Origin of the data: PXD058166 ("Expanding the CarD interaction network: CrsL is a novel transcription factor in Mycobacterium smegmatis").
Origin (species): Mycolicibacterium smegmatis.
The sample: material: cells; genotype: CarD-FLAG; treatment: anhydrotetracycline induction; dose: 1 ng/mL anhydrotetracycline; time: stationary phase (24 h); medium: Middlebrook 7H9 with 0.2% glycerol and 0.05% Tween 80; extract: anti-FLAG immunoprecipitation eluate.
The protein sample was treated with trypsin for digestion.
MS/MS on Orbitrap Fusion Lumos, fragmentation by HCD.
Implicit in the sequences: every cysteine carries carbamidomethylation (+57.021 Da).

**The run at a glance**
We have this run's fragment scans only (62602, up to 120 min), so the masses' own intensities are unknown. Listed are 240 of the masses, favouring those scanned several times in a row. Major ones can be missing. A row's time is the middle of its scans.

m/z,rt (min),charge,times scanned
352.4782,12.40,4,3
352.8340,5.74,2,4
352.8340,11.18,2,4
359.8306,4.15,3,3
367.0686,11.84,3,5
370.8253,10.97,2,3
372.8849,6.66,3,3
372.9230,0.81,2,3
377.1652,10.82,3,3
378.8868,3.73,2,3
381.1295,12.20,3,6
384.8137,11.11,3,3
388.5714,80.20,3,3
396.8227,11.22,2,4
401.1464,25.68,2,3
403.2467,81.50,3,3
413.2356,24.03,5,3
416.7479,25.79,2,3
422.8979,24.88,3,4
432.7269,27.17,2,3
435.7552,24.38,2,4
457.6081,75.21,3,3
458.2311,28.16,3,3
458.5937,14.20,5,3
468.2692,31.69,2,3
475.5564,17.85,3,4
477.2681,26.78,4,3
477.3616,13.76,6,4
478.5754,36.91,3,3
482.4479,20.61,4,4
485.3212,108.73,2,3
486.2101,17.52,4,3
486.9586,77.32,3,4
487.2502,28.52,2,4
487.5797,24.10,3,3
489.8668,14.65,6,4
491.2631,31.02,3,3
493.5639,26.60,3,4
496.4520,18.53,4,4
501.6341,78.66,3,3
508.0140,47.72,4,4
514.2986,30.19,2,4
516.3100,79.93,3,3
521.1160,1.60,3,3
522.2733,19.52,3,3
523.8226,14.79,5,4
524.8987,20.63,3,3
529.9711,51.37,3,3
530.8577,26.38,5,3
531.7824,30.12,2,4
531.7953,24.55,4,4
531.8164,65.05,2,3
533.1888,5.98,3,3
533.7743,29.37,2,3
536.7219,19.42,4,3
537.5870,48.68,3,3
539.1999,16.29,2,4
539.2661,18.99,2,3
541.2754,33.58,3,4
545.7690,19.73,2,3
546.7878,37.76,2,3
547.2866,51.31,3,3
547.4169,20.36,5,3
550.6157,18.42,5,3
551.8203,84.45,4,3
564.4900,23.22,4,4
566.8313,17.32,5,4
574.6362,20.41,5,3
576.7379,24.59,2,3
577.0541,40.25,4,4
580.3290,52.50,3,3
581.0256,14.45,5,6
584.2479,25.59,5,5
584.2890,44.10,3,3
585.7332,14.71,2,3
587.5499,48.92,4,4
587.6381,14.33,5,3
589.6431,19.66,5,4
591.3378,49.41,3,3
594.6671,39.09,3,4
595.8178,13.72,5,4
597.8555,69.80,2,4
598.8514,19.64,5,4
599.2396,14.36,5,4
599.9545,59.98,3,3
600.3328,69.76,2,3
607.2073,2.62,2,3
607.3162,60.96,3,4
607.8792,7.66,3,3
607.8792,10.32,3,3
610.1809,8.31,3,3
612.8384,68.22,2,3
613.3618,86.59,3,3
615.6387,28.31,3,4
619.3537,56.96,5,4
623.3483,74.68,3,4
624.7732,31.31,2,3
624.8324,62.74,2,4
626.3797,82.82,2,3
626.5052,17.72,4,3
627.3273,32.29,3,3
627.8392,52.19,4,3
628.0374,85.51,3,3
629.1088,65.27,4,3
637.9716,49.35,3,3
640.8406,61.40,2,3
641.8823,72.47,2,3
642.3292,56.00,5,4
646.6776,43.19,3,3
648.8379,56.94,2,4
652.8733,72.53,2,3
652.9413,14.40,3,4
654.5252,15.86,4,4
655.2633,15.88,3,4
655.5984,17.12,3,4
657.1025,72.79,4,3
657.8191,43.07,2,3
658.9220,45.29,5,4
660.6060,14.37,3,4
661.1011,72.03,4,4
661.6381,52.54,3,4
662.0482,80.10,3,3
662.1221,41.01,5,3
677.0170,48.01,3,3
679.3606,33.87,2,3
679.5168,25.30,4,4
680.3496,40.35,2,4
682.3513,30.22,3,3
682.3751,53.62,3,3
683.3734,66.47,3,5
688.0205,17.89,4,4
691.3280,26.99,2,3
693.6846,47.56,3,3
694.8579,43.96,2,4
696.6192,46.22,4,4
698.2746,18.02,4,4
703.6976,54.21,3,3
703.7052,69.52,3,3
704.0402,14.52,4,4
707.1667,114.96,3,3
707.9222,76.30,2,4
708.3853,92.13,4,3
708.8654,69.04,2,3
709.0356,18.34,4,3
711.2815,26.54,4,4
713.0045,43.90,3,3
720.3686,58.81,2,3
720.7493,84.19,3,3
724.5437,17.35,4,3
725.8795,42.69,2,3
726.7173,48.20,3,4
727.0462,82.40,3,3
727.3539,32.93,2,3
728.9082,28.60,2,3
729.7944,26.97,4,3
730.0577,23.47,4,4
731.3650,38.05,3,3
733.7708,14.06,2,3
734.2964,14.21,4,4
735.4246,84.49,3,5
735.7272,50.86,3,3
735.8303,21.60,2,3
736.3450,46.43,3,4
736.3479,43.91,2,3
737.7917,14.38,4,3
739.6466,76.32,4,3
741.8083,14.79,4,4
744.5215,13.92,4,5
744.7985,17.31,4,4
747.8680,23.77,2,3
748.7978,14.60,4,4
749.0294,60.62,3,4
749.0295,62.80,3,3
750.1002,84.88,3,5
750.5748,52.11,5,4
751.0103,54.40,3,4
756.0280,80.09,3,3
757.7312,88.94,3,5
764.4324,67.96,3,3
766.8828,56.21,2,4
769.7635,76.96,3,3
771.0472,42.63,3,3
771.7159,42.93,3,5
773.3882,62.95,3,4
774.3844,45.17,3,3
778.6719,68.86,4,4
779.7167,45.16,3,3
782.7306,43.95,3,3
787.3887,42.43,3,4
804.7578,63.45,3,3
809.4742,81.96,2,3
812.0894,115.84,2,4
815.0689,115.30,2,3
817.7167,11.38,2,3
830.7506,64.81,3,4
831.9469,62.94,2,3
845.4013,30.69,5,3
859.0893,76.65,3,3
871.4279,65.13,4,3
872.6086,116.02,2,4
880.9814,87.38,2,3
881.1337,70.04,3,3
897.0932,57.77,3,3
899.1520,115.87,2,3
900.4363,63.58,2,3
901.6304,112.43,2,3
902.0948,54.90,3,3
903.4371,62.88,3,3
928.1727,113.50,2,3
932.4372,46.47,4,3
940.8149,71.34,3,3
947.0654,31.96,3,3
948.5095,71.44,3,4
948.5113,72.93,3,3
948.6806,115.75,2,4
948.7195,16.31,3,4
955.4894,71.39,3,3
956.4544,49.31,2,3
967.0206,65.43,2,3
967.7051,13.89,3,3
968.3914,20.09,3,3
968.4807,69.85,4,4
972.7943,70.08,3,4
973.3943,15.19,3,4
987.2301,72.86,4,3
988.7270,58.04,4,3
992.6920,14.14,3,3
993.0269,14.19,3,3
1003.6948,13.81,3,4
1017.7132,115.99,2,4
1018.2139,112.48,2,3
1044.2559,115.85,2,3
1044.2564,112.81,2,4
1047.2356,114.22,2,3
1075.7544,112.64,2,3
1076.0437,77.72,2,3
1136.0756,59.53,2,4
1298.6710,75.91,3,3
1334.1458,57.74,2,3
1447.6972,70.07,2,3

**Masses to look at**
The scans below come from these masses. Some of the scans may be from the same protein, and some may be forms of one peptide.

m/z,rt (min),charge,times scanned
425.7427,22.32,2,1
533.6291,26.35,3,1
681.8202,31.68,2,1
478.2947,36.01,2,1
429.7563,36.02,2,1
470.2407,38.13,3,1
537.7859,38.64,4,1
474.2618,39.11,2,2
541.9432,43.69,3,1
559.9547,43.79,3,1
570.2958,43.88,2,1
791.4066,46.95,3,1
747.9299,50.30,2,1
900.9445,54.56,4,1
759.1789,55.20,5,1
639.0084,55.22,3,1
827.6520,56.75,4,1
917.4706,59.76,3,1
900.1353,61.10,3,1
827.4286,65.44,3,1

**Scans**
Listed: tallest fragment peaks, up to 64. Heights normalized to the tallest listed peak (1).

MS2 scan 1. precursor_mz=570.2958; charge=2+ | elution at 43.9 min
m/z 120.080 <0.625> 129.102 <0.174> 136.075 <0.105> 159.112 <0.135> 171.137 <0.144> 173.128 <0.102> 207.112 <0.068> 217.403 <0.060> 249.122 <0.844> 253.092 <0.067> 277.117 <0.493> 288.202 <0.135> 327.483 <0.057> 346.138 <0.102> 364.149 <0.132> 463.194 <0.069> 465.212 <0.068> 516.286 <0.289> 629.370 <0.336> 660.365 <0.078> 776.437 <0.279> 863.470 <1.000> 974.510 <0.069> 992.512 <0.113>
Fragment assignments:
- immonium F, 120.080
- a(2), 249.122
- b(2), 277.117
- y(2), 288.202
- b(3)-H2O, 346.138
- b(3), 364.149
- y(4), 516.286
- y(5), 629.370
- y(6), 776.437
- y(7), 863.470
- y(8)-H2O, 974.510
- y(8), 992.512
Match: FESFINNLR
Estimated confidence: confident
Source protein: Keratin, type II cytoskeletal 1 (KRT1, P04264, Homo sapiens) (or a close relative), a common contaminant

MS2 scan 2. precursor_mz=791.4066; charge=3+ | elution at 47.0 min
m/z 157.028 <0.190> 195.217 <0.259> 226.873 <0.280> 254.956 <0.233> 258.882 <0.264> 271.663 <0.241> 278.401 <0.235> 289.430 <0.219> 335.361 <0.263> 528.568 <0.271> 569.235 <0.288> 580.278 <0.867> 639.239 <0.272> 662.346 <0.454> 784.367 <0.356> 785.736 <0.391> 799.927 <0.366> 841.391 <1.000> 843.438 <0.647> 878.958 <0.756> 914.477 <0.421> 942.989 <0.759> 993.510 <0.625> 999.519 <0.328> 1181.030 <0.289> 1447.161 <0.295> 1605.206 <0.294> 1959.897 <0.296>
Fragment assignments:
- y(6), 662.346
- y(16)²⁺, 799.927
- y(17)²⁺, 843.438
- y(18)²⁺, 878.958
- y(19)²⁺, 914.477
- y(20)²⁺, 942.989
- y(21)²⁺, 993.510
- y(9), 999.519
Match: GVTETGAASGLSASAISHIESSALR
Estimated confidence: probable
Source protein: Colanic acid biosynthesis glycosyl transferase wcaI (MSMEI_5804, I7G9F7)

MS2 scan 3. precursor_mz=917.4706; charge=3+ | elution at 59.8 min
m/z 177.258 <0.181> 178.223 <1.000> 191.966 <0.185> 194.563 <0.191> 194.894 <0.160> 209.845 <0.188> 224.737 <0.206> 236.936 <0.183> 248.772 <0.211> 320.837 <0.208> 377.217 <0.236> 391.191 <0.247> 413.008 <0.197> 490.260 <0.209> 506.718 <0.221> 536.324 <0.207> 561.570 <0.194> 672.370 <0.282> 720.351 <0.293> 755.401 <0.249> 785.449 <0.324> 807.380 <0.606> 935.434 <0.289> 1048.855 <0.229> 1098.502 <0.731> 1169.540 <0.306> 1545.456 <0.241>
Fragment assignments:
- y(3), 391.191
- y(4), 490.260
- b(7), 672.370
- y(6), 720.351
- b(8), 785.449
- y(7), 807.380
- y(8), 935.434
- y(9), 1098.502
- y(10), 1169.540
Match: LGAYPAVLTPNSVVAQAYQSTEVSER
Estimated confidence: probable
Source protein: CTP synthase (pyrG, A0QYQ7)

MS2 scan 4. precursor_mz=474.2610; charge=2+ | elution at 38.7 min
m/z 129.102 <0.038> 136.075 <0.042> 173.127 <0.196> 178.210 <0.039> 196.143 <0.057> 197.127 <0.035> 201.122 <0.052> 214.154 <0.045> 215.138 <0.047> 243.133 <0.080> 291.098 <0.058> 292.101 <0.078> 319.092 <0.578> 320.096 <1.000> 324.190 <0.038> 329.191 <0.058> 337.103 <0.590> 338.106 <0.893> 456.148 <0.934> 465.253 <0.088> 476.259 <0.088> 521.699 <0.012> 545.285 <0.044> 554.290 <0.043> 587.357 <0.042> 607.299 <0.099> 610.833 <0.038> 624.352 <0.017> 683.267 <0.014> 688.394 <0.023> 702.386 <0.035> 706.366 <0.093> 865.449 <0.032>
Fragment assignments:
- a(2), 214.154
- b(3)-NH3, 324.190
- y(3), 329.191
- precursor-H2O²⁺, 465.253
- y(4), 476.259
- y(5), 607.299
- y(6), 706.366
Match: QLVMFGPR
Estimated confidence: probable
Source protein: ABC transporter, ATP-binding protein (MSMEG_1366, A0QS64)

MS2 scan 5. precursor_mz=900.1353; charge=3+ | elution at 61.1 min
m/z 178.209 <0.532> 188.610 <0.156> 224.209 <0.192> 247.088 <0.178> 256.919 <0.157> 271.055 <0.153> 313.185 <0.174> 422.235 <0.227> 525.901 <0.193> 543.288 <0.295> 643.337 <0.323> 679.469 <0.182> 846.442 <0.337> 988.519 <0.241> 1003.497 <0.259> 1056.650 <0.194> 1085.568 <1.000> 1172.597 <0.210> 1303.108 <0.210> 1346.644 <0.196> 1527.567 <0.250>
Fragment assignments:
- y(10)²⁺, 543.288
- b(7), 643.337
- y(7), 846.442
- y(9), 988.519
- y(10), 1085.568
- y(11), 1172.597
Match: VSTAVGQPDIGPVAAYSPAAGDVTWLR
Estimated confidence: possible
Source protein: NADH ubiquinone oxidoreductase subunit 5 (MSMEG_0848, A0QQR3), if the peptide is right

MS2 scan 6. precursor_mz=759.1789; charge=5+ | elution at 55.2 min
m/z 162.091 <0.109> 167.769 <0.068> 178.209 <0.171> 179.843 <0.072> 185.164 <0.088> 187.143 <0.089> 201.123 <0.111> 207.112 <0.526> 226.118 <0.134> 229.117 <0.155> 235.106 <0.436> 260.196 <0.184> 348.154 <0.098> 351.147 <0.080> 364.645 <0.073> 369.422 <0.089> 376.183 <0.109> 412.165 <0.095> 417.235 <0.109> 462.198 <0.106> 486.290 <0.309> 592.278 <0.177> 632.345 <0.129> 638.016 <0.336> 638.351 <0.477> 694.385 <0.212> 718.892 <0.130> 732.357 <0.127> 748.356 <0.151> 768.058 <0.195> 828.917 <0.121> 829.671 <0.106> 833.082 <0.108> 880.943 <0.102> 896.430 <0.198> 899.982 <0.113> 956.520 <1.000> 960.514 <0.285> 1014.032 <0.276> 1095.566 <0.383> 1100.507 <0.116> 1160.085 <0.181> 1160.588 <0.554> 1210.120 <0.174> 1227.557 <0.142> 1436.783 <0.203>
Fragment assignments:
- int VE-CO, 201.123
- a(2), 207.112
- int PQ, 226.118
- int VE, 229.117
- b(2), 235.106
- y(2), 260.196
- int VEF, 376.183
- b(5)-H2O, 462.198
- y(4), 486.290
- y(17)³⁺, 638.016
- y(17)³⁺ 13C, 638.351
- y(6), 694.385
- y(13)²⁺, 718.892
- y(17)²⁺, 956.520
- y(18)²⁺, 1014.032
- y(19)²⁺, 1095.566
- y(20)²⁺, 1160.085
- b(12), 1227.557
- y(13), 1436.783
Match: FSGTSPDGHLVEFVEYDPQIHPFLVGTQAHPELK
Estimated confidence: probable
Source protein: CTP synthase (pyrG, A0QYQ7)

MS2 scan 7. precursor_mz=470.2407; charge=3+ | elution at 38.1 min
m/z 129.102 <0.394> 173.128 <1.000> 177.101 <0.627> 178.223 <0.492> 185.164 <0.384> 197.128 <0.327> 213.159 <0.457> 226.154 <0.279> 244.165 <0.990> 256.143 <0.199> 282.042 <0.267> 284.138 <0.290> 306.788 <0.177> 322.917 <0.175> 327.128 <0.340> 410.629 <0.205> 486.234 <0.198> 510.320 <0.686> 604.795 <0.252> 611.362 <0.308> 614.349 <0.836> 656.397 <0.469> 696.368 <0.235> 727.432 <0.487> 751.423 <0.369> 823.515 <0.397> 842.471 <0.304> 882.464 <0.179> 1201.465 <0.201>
Fragment assignments:
- y(1)-H2O, 129.102
- a(2), 173.128
- y(10)²⁺, 604.795
- y(6), 751.423
- y(7), 882.464
Match: TVPDNMGMLFRK
Estimated confidence: probable
Source protein: ABC transporter, ATP-binding protein (MSMEG_1366, A0QS64)

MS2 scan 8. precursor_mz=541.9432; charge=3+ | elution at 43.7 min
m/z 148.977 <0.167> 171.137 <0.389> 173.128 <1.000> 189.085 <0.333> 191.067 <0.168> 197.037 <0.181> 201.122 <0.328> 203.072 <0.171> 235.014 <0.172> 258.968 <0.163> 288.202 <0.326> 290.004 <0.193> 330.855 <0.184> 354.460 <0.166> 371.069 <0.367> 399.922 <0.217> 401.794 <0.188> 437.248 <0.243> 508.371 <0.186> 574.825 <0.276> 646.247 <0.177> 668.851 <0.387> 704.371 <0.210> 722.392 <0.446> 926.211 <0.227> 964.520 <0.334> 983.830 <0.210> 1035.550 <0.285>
Fragment assignments:
- a(2), 189.085
- y(2), 288.202
- y(10)²⁺, 574.825
- y(12)²⁺, 668.851
- y(13)²⁺, 704.371
- y(6), 722.392
- y(8), 964.520
- y(9), 1035.550
Match: DTAGMLALEHAPELR
Estimated confidence: confident
Source protein: Putative CydC ABC transporter (MSMEG3240, A4ZHS8)

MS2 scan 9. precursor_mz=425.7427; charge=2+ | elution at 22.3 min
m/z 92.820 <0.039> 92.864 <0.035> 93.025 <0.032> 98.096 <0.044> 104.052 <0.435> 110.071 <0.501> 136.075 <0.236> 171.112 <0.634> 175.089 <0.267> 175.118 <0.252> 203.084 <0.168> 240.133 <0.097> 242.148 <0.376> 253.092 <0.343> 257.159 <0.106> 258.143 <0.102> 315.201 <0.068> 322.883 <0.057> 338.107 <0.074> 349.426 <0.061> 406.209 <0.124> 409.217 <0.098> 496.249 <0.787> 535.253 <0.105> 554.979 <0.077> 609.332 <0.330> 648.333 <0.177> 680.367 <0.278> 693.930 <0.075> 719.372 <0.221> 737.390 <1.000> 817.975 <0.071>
Fragment assignments:
- immonium Y, 136.075
- b(2), 171.112
- y(1), 175.118
- b(3), 242.148
- y(3), 409.217
- y(4), 496.249
- y(5), 609.332
- y(6), 680.367
- y(7)-H2O, 719.372
- y(7), 737.390
Match: IGAISYAR
Estimated confidence: confident
Source protein: CTP synthase (pyrG, A0QYQ7)

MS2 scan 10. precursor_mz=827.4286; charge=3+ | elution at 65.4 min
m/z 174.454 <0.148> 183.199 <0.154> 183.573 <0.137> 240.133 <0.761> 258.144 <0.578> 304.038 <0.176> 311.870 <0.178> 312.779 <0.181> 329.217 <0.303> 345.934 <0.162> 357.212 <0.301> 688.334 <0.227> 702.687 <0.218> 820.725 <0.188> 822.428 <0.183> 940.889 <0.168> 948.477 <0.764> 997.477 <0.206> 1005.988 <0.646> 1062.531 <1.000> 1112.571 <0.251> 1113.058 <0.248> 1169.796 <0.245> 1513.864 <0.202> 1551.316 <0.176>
Fragment assignments:
- b(3)-H2O, 240.133
- b(3), 258.144
- a(4), 329.217
- b(4), 357.212
- y(6), 822.428
- y(16)²⁺, 948.477
- y(17)-NH3²⁺, 997.477
- y(17)²⁺, 1005.988
- y(18)²⁺, 1062.531
Match: GSIVIDGTDILQCSAKELYEIR
Estimated confidence: possible
Source protein: ABC transporter, ATP-binding protein (MSMEG_1366, A0QS64), if the peptide is right

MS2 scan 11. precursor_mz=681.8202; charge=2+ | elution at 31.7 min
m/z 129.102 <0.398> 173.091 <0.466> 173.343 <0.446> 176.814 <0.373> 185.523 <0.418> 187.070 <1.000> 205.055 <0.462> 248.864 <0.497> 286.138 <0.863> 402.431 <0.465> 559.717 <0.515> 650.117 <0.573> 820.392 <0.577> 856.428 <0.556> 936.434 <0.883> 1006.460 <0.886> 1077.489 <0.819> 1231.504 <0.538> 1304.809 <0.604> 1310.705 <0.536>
Fragment assignments:
- b(2), 187.070
- b(3), 286.138
- y(8), 820.392
- y(10), 1006.460
- y(11), 1077.489
Match: DAVAGEADLGGTMR
Estimated confidence: probable
Source protein: CTP synthase (pyrG, A0QYQ7)

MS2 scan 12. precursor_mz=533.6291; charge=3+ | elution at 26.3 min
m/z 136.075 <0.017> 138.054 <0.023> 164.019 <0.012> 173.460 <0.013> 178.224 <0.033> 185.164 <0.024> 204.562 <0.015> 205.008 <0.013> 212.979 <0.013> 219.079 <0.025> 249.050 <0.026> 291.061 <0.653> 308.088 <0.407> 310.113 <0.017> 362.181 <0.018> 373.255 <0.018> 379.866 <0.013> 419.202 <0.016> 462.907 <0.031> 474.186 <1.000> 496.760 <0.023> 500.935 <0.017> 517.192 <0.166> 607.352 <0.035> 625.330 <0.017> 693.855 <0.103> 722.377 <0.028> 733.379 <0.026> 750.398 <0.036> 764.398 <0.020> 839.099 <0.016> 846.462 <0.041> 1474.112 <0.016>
Fragment assignments:
- immonium Y, 136.075
- a(2), 185.164
- y(3), 373.255
- y(11)³⁺, 462.907
- b(8)²⁺, 496.760
- y(5), 607.352
- y(10)²⁺, 625.330
- y(11)²⁺, 693.855
- y(6), 722.377
- y(12)²⁺, 750.398
- b(6), 764.398
Match: VLHREELDAYVVR
Estimated confidence: probable
Source protein: CTP synthase (pyrG, A0QYQ7)

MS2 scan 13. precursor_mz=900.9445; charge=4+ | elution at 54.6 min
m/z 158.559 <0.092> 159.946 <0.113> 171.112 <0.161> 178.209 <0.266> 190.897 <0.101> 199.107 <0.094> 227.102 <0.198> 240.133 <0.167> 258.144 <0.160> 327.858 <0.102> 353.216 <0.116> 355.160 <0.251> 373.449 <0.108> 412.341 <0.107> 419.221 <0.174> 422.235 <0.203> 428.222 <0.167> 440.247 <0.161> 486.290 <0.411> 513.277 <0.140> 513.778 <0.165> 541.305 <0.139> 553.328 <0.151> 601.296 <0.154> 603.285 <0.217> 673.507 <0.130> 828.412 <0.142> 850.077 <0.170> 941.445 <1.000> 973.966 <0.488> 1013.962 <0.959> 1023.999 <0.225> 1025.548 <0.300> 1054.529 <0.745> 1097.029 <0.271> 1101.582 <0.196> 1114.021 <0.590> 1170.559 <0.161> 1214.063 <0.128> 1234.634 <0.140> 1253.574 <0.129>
Fragment assignments:
- int APA, 240.133
- y(2)-H2O, 258.144
- int APAL, 353.216
- int PEQ, 355.160
- b(4), 428.222
- y(4), 486.290
- y(9)²⁺, 513.277
- y(9)²⁺ 13C, 513.778
- b(5), 541.305
- int PEQFV, 601.296
- b(9), 941.445
- y(18)²⁺, 973.966
- y(9), 1025.548
- b(10), 1054.529
- y(20)²⁺, 1097.029
Match: AAERLPGMDLPEQFVPVEHSDADAPALEEPLEK
Estimated confidence: probable
Source protein: CTP synthase (pyrG, A0QYQ7)

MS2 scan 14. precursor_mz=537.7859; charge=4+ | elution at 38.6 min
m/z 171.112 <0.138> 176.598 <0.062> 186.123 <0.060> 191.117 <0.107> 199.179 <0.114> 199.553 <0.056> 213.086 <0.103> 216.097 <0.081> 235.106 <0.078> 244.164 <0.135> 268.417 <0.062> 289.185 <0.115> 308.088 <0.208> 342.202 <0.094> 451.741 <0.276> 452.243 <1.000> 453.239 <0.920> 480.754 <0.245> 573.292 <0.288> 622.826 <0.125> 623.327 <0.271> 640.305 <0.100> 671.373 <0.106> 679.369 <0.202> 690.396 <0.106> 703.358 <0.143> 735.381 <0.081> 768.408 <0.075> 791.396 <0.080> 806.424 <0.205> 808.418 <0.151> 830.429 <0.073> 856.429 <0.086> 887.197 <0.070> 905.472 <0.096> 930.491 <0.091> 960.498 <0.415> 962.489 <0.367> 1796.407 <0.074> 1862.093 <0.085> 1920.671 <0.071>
Fragment assignments:
- y(3)²⁺, 191.117
- a(2), 199.179
- y(2), 244.164
- b(3), 342.202
- y(10)²⁺, 573.292
- y(11)²⁺, 622.826
- y(12)²⁺, 679.369
- y(6), 703.358
- b(7), 791.396
- y(15)²⁺, 830.429
- y(8), 930.491
Match: LLDFSSQLVNTNIGHQHPK
Estimated confidence: confident
Source protein: Adenosylmethionine--8-amino-7-oxononanoate transaminase (MSMEG_2450, A0QV52)

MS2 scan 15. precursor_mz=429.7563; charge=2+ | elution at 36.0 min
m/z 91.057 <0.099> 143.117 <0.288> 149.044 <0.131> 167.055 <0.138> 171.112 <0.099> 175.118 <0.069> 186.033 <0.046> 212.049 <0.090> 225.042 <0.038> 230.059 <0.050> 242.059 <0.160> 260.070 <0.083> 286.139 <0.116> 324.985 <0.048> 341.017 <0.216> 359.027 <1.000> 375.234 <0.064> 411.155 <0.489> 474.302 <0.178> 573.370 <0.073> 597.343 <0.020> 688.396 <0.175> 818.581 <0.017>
Fragment assignments:
- a(2), 143.117
- b(2), 171.112
- y(1), 175.118
- b(3), 286.139
- y(3), 375.234
- y(4), 474.302
- y(5), 573.370
- y(6), 688.396
Match: GLDVVSLR
Estimated confidence: confident
Source protein: NADH ubiquinone oxidoreductase subunit 5 (MSMEG_0848, A0QQR3)

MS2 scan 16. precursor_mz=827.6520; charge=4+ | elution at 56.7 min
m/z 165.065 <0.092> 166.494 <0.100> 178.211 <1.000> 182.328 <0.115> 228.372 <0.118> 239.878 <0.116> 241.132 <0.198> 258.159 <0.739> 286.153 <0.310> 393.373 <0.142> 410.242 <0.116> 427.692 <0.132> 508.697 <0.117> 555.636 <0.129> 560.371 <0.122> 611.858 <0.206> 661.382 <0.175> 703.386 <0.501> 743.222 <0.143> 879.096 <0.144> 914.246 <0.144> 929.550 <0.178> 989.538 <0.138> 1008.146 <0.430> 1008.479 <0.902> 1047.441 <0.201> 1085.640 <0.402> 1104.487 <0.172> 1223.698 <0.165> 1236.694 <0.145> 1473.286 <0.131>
Fragment assignments:
- a(2), 258.159
- b(2), 286.153
- y(12)²⁺, 611.858
- y(13)²⁺, 661.382
- y(7), 703.386
- y(9), 929.550
- y(21)²⁺, 989.538
- y(30)³⁺, 1008.146
- y(30)³⁺ 13C, 1008.479
- y(11), 1085.640
Match: WVASDDCETEHGAAAALSDVHGVLIPGGFGIR
Estimated confidence: possible
Source protein: CTP synthase (pyrG, A0QYQ7), if the peptide is right

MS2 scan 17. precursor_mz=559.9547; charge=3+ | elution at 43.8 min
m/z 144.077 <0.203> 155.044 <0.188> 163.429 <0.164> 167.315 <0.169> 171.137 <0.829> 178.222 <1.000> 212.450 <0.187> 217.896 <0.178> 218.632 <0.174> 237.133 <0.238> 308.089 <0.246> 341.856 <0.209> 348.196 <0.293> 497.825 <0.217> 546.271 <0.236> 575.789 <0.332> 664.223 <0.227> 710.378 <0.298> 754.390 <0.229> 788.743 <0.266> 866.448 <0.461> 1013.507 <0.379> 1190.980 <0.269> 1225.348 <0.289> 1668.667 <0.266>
Fragment assignments:
- a(2), 144.077
- b(2)-NH3, 155.044
- y(5)²⁺, 348.196
- y(9)²⁺, 575.789
- y(12)²⁺, 710.378
- y(7), 866.448
- y(8), 1013.507
Match: GNSGIVHFNGPFLYR
Estimated confidence: probable
Source protein: Adenosylmethionine--8-amino-7-oxononanoate transaminase (MSMEG_2450, A0QV52)

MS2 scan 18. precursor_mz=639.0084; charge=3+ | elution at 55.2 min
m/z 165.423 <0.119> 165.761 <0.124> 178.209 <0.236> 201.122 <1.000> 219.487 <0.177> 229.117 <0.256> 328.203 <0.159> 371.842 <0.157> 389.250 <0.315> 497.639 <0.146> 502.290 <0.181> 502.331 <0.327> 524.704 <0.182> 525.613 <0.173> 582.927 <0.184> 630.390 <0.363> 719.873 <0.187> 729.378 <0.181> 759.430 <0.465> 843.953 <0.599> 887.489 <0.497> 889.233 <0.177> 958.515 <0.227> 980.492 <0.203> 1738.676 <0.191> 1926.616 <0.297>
Fragment assignments:
- a(2), 201.122
- b(2), 229.117
- y(3), 389.250
- y(4), 502.331
- y(5), 630.390
- b(7), 729.378
- y(6), 759.430
- y(16)²⁺, 843.953
- y(8), 887.489
- y(9), 958.515
Match: DIGIDKSDLAGAEQLLTR
Estimated confidence: probable
Source protein: Conserved membrane protein (MSMEI_0772, I7FX00)

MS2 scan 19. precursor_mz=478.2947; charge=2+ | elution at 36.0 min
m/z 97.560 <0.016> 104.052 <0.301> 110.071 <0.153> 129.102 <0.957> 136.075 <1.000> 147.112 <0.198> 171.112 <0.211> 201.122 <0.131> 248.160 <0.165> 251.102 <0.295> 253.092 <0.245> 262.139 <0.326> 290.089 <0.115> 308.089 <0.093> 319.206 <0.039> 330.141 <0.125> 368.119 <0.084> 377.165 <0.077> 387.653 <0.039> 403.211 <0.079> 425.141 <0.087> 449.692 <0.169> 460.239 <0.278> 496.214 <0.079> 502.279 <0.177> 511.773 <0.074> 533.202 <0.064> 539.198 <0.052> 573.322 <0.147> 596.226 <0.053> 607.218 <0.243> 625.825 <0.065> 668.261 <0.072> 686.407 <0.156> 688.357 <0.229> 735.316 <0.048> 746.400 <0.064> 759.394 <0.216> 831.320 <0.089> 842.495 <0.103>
Fragment assignments:
- y(1)-H2O, 129.102
- y(1), 147.112
- b(2), 171.112
- y(2), 248.160
- y(4), 460.239
- y(5), 573.322
- y(6), 686.407
- y(8), 842.495
Match: IGVILPDTK
Estimated confidence: confident
Source protein: D-xylose-binding periplasmic protein (MSMEG_6020, A0R506)
Probable second peptide in the scan: TPAWVMPR (2+, m/z 479.25): y(3) 403.211, y(4) 502.279, y(5) 688.357, y(6) 759.394

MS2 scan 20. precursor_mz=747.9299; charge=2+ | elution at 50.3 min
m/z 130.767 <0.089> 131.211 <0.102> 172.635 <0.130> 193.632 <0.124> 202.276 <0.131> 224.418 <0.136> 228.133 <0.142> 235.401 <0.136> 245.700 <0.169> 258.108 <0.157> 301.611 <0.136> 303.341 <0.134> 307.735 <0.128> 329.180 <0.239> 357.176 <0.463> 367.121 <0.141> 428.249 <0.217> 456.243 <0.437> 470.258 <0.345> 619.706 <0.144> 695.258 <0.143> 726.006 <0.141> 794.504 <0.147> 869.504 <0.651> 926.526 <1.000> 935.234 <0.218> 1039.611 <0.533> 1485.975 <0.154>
Fragment assignments:
- b(3), 228.133
- int GAE, 258.108
- a(4), 329.180
- b(4), 357.176
- a(5), 428.249
- b(5), 456.243
- y(9), 869.504
- y(10), 926.526
- y(11), 1039.611
Match: VGAEVIGPGLAELAAK
Estimated confidence: probable
Source protein: Adenosylmethionine--8-amino-7-oxononanoate transaminase (MSMEG_2450, A0QV52)

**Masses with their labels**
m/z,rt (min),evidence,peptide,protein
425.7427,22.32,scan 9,IGAISYAR,pyrG
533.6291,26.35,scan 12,VLHREELDAYVVR,pyrG
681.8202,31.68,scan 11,DAVAGEADLGGTMR,pyrG
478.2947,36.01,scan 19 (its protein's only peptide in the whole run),IGVILPDTK,D-xylose-binding periplasmic protein (A0R506) (rests on one peptide)
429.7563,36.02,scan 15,GLDVVSLR,NADH ubiquinone oxidoreductase subunit 5 (A0QQR3)
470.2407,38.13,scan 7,TVPDNMGMLFRK,"ABC transporter, ATP-binding protein (A0QS64)"
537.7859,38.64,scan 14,LLDFSSQLVNTNIGHQHPK,Adenosylmethionine--8-amino-7-oxononanoate transaminase (A0QV52)
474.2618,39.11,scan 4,QLVMFGPR,"ABC transporter, ATP-binding protein (A0QS64)"
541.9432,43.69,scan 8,DTAGMLALEHAPELR,Putative CydC ABC transporter (A4ZHS8)
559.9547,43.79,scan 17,GNSGIVHFNGPFLYR,Adenosylmethionine--8-amino-7-oxononanoate transaminase (A0QV52)
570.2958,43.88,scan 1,FESFINNLR,"KRT1 of Homo sapiens (or a close relative), a contaminant"
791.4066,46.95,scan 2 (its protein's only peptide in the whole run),GVTETGAASGLSASAISHIESSALR,Colanic acid biosynthesis glycosyl transferase wcaI (I7G9F7) (rests on one peptide)
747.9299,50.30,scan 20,VGAEVIGPGLAELAAK,Adenosylmethionine--8-amino-7-oxononanoate transaminase (A0QV52)
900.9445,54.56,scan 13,AAERLPGMDLPEQFVPVEHSDADAPALEEPLEK,pyrG
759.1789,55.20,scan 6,FSGTSPDGHLVEFVEYDPQIHPFLVGTQAHPELK,pyrG
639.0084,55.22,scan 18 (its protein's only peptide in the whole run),DIGIDKSDLAGAEQLLTR,Conserved membrane protein (I7FX00) (rests on one peptide)
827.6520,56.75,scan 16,WVASDDCETEHGAAAALSDVHGVLIPGGFGIR (uncertain),"pyrG, if the peptide is right"
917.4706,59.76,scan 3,LGAYPAVLTPNSVVAQAYQSTEVSER,pyrG
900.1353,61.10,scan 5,VSTAVGQPDIGPVAAYSPAAGDVTWLR (uncertain),"NADH ubiquinone oxidoreductase subunit 5 (A0QQR3), if the peptide is right"
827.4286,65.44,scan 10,GSIVIDGTDILQCSAKELYEIR (uncertain),"ABC transporter, ATP-binding protein (A0QS64), if the peptide is right"

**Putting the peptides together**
- Scans 3, 6, 9, 11, 12 and 13: 6 peptides of CTP synthase (pyrG, A0QYQ7). These scans cover residues 265-277, 379-386, 437-476, 498-531 and 553-585 of its 590 residues. Scan 16 may belong here too.
- Scans 4 and 7: 2 peptides of ABC transporter, ATP-binding protein (MSMEG_1366, A0QS64). These scans cover residues 206-225 of its 360 residues. Scan 10 may belong here too.
- Scans 14, 17 and 20: 3 peptides of Adenosylmethionine--8-amino-7-oxononanoate transaminase (MSMEG_2450, A0QV52). These scans cover residues 65-83, 180-194 and 355-370 of its 461 residues.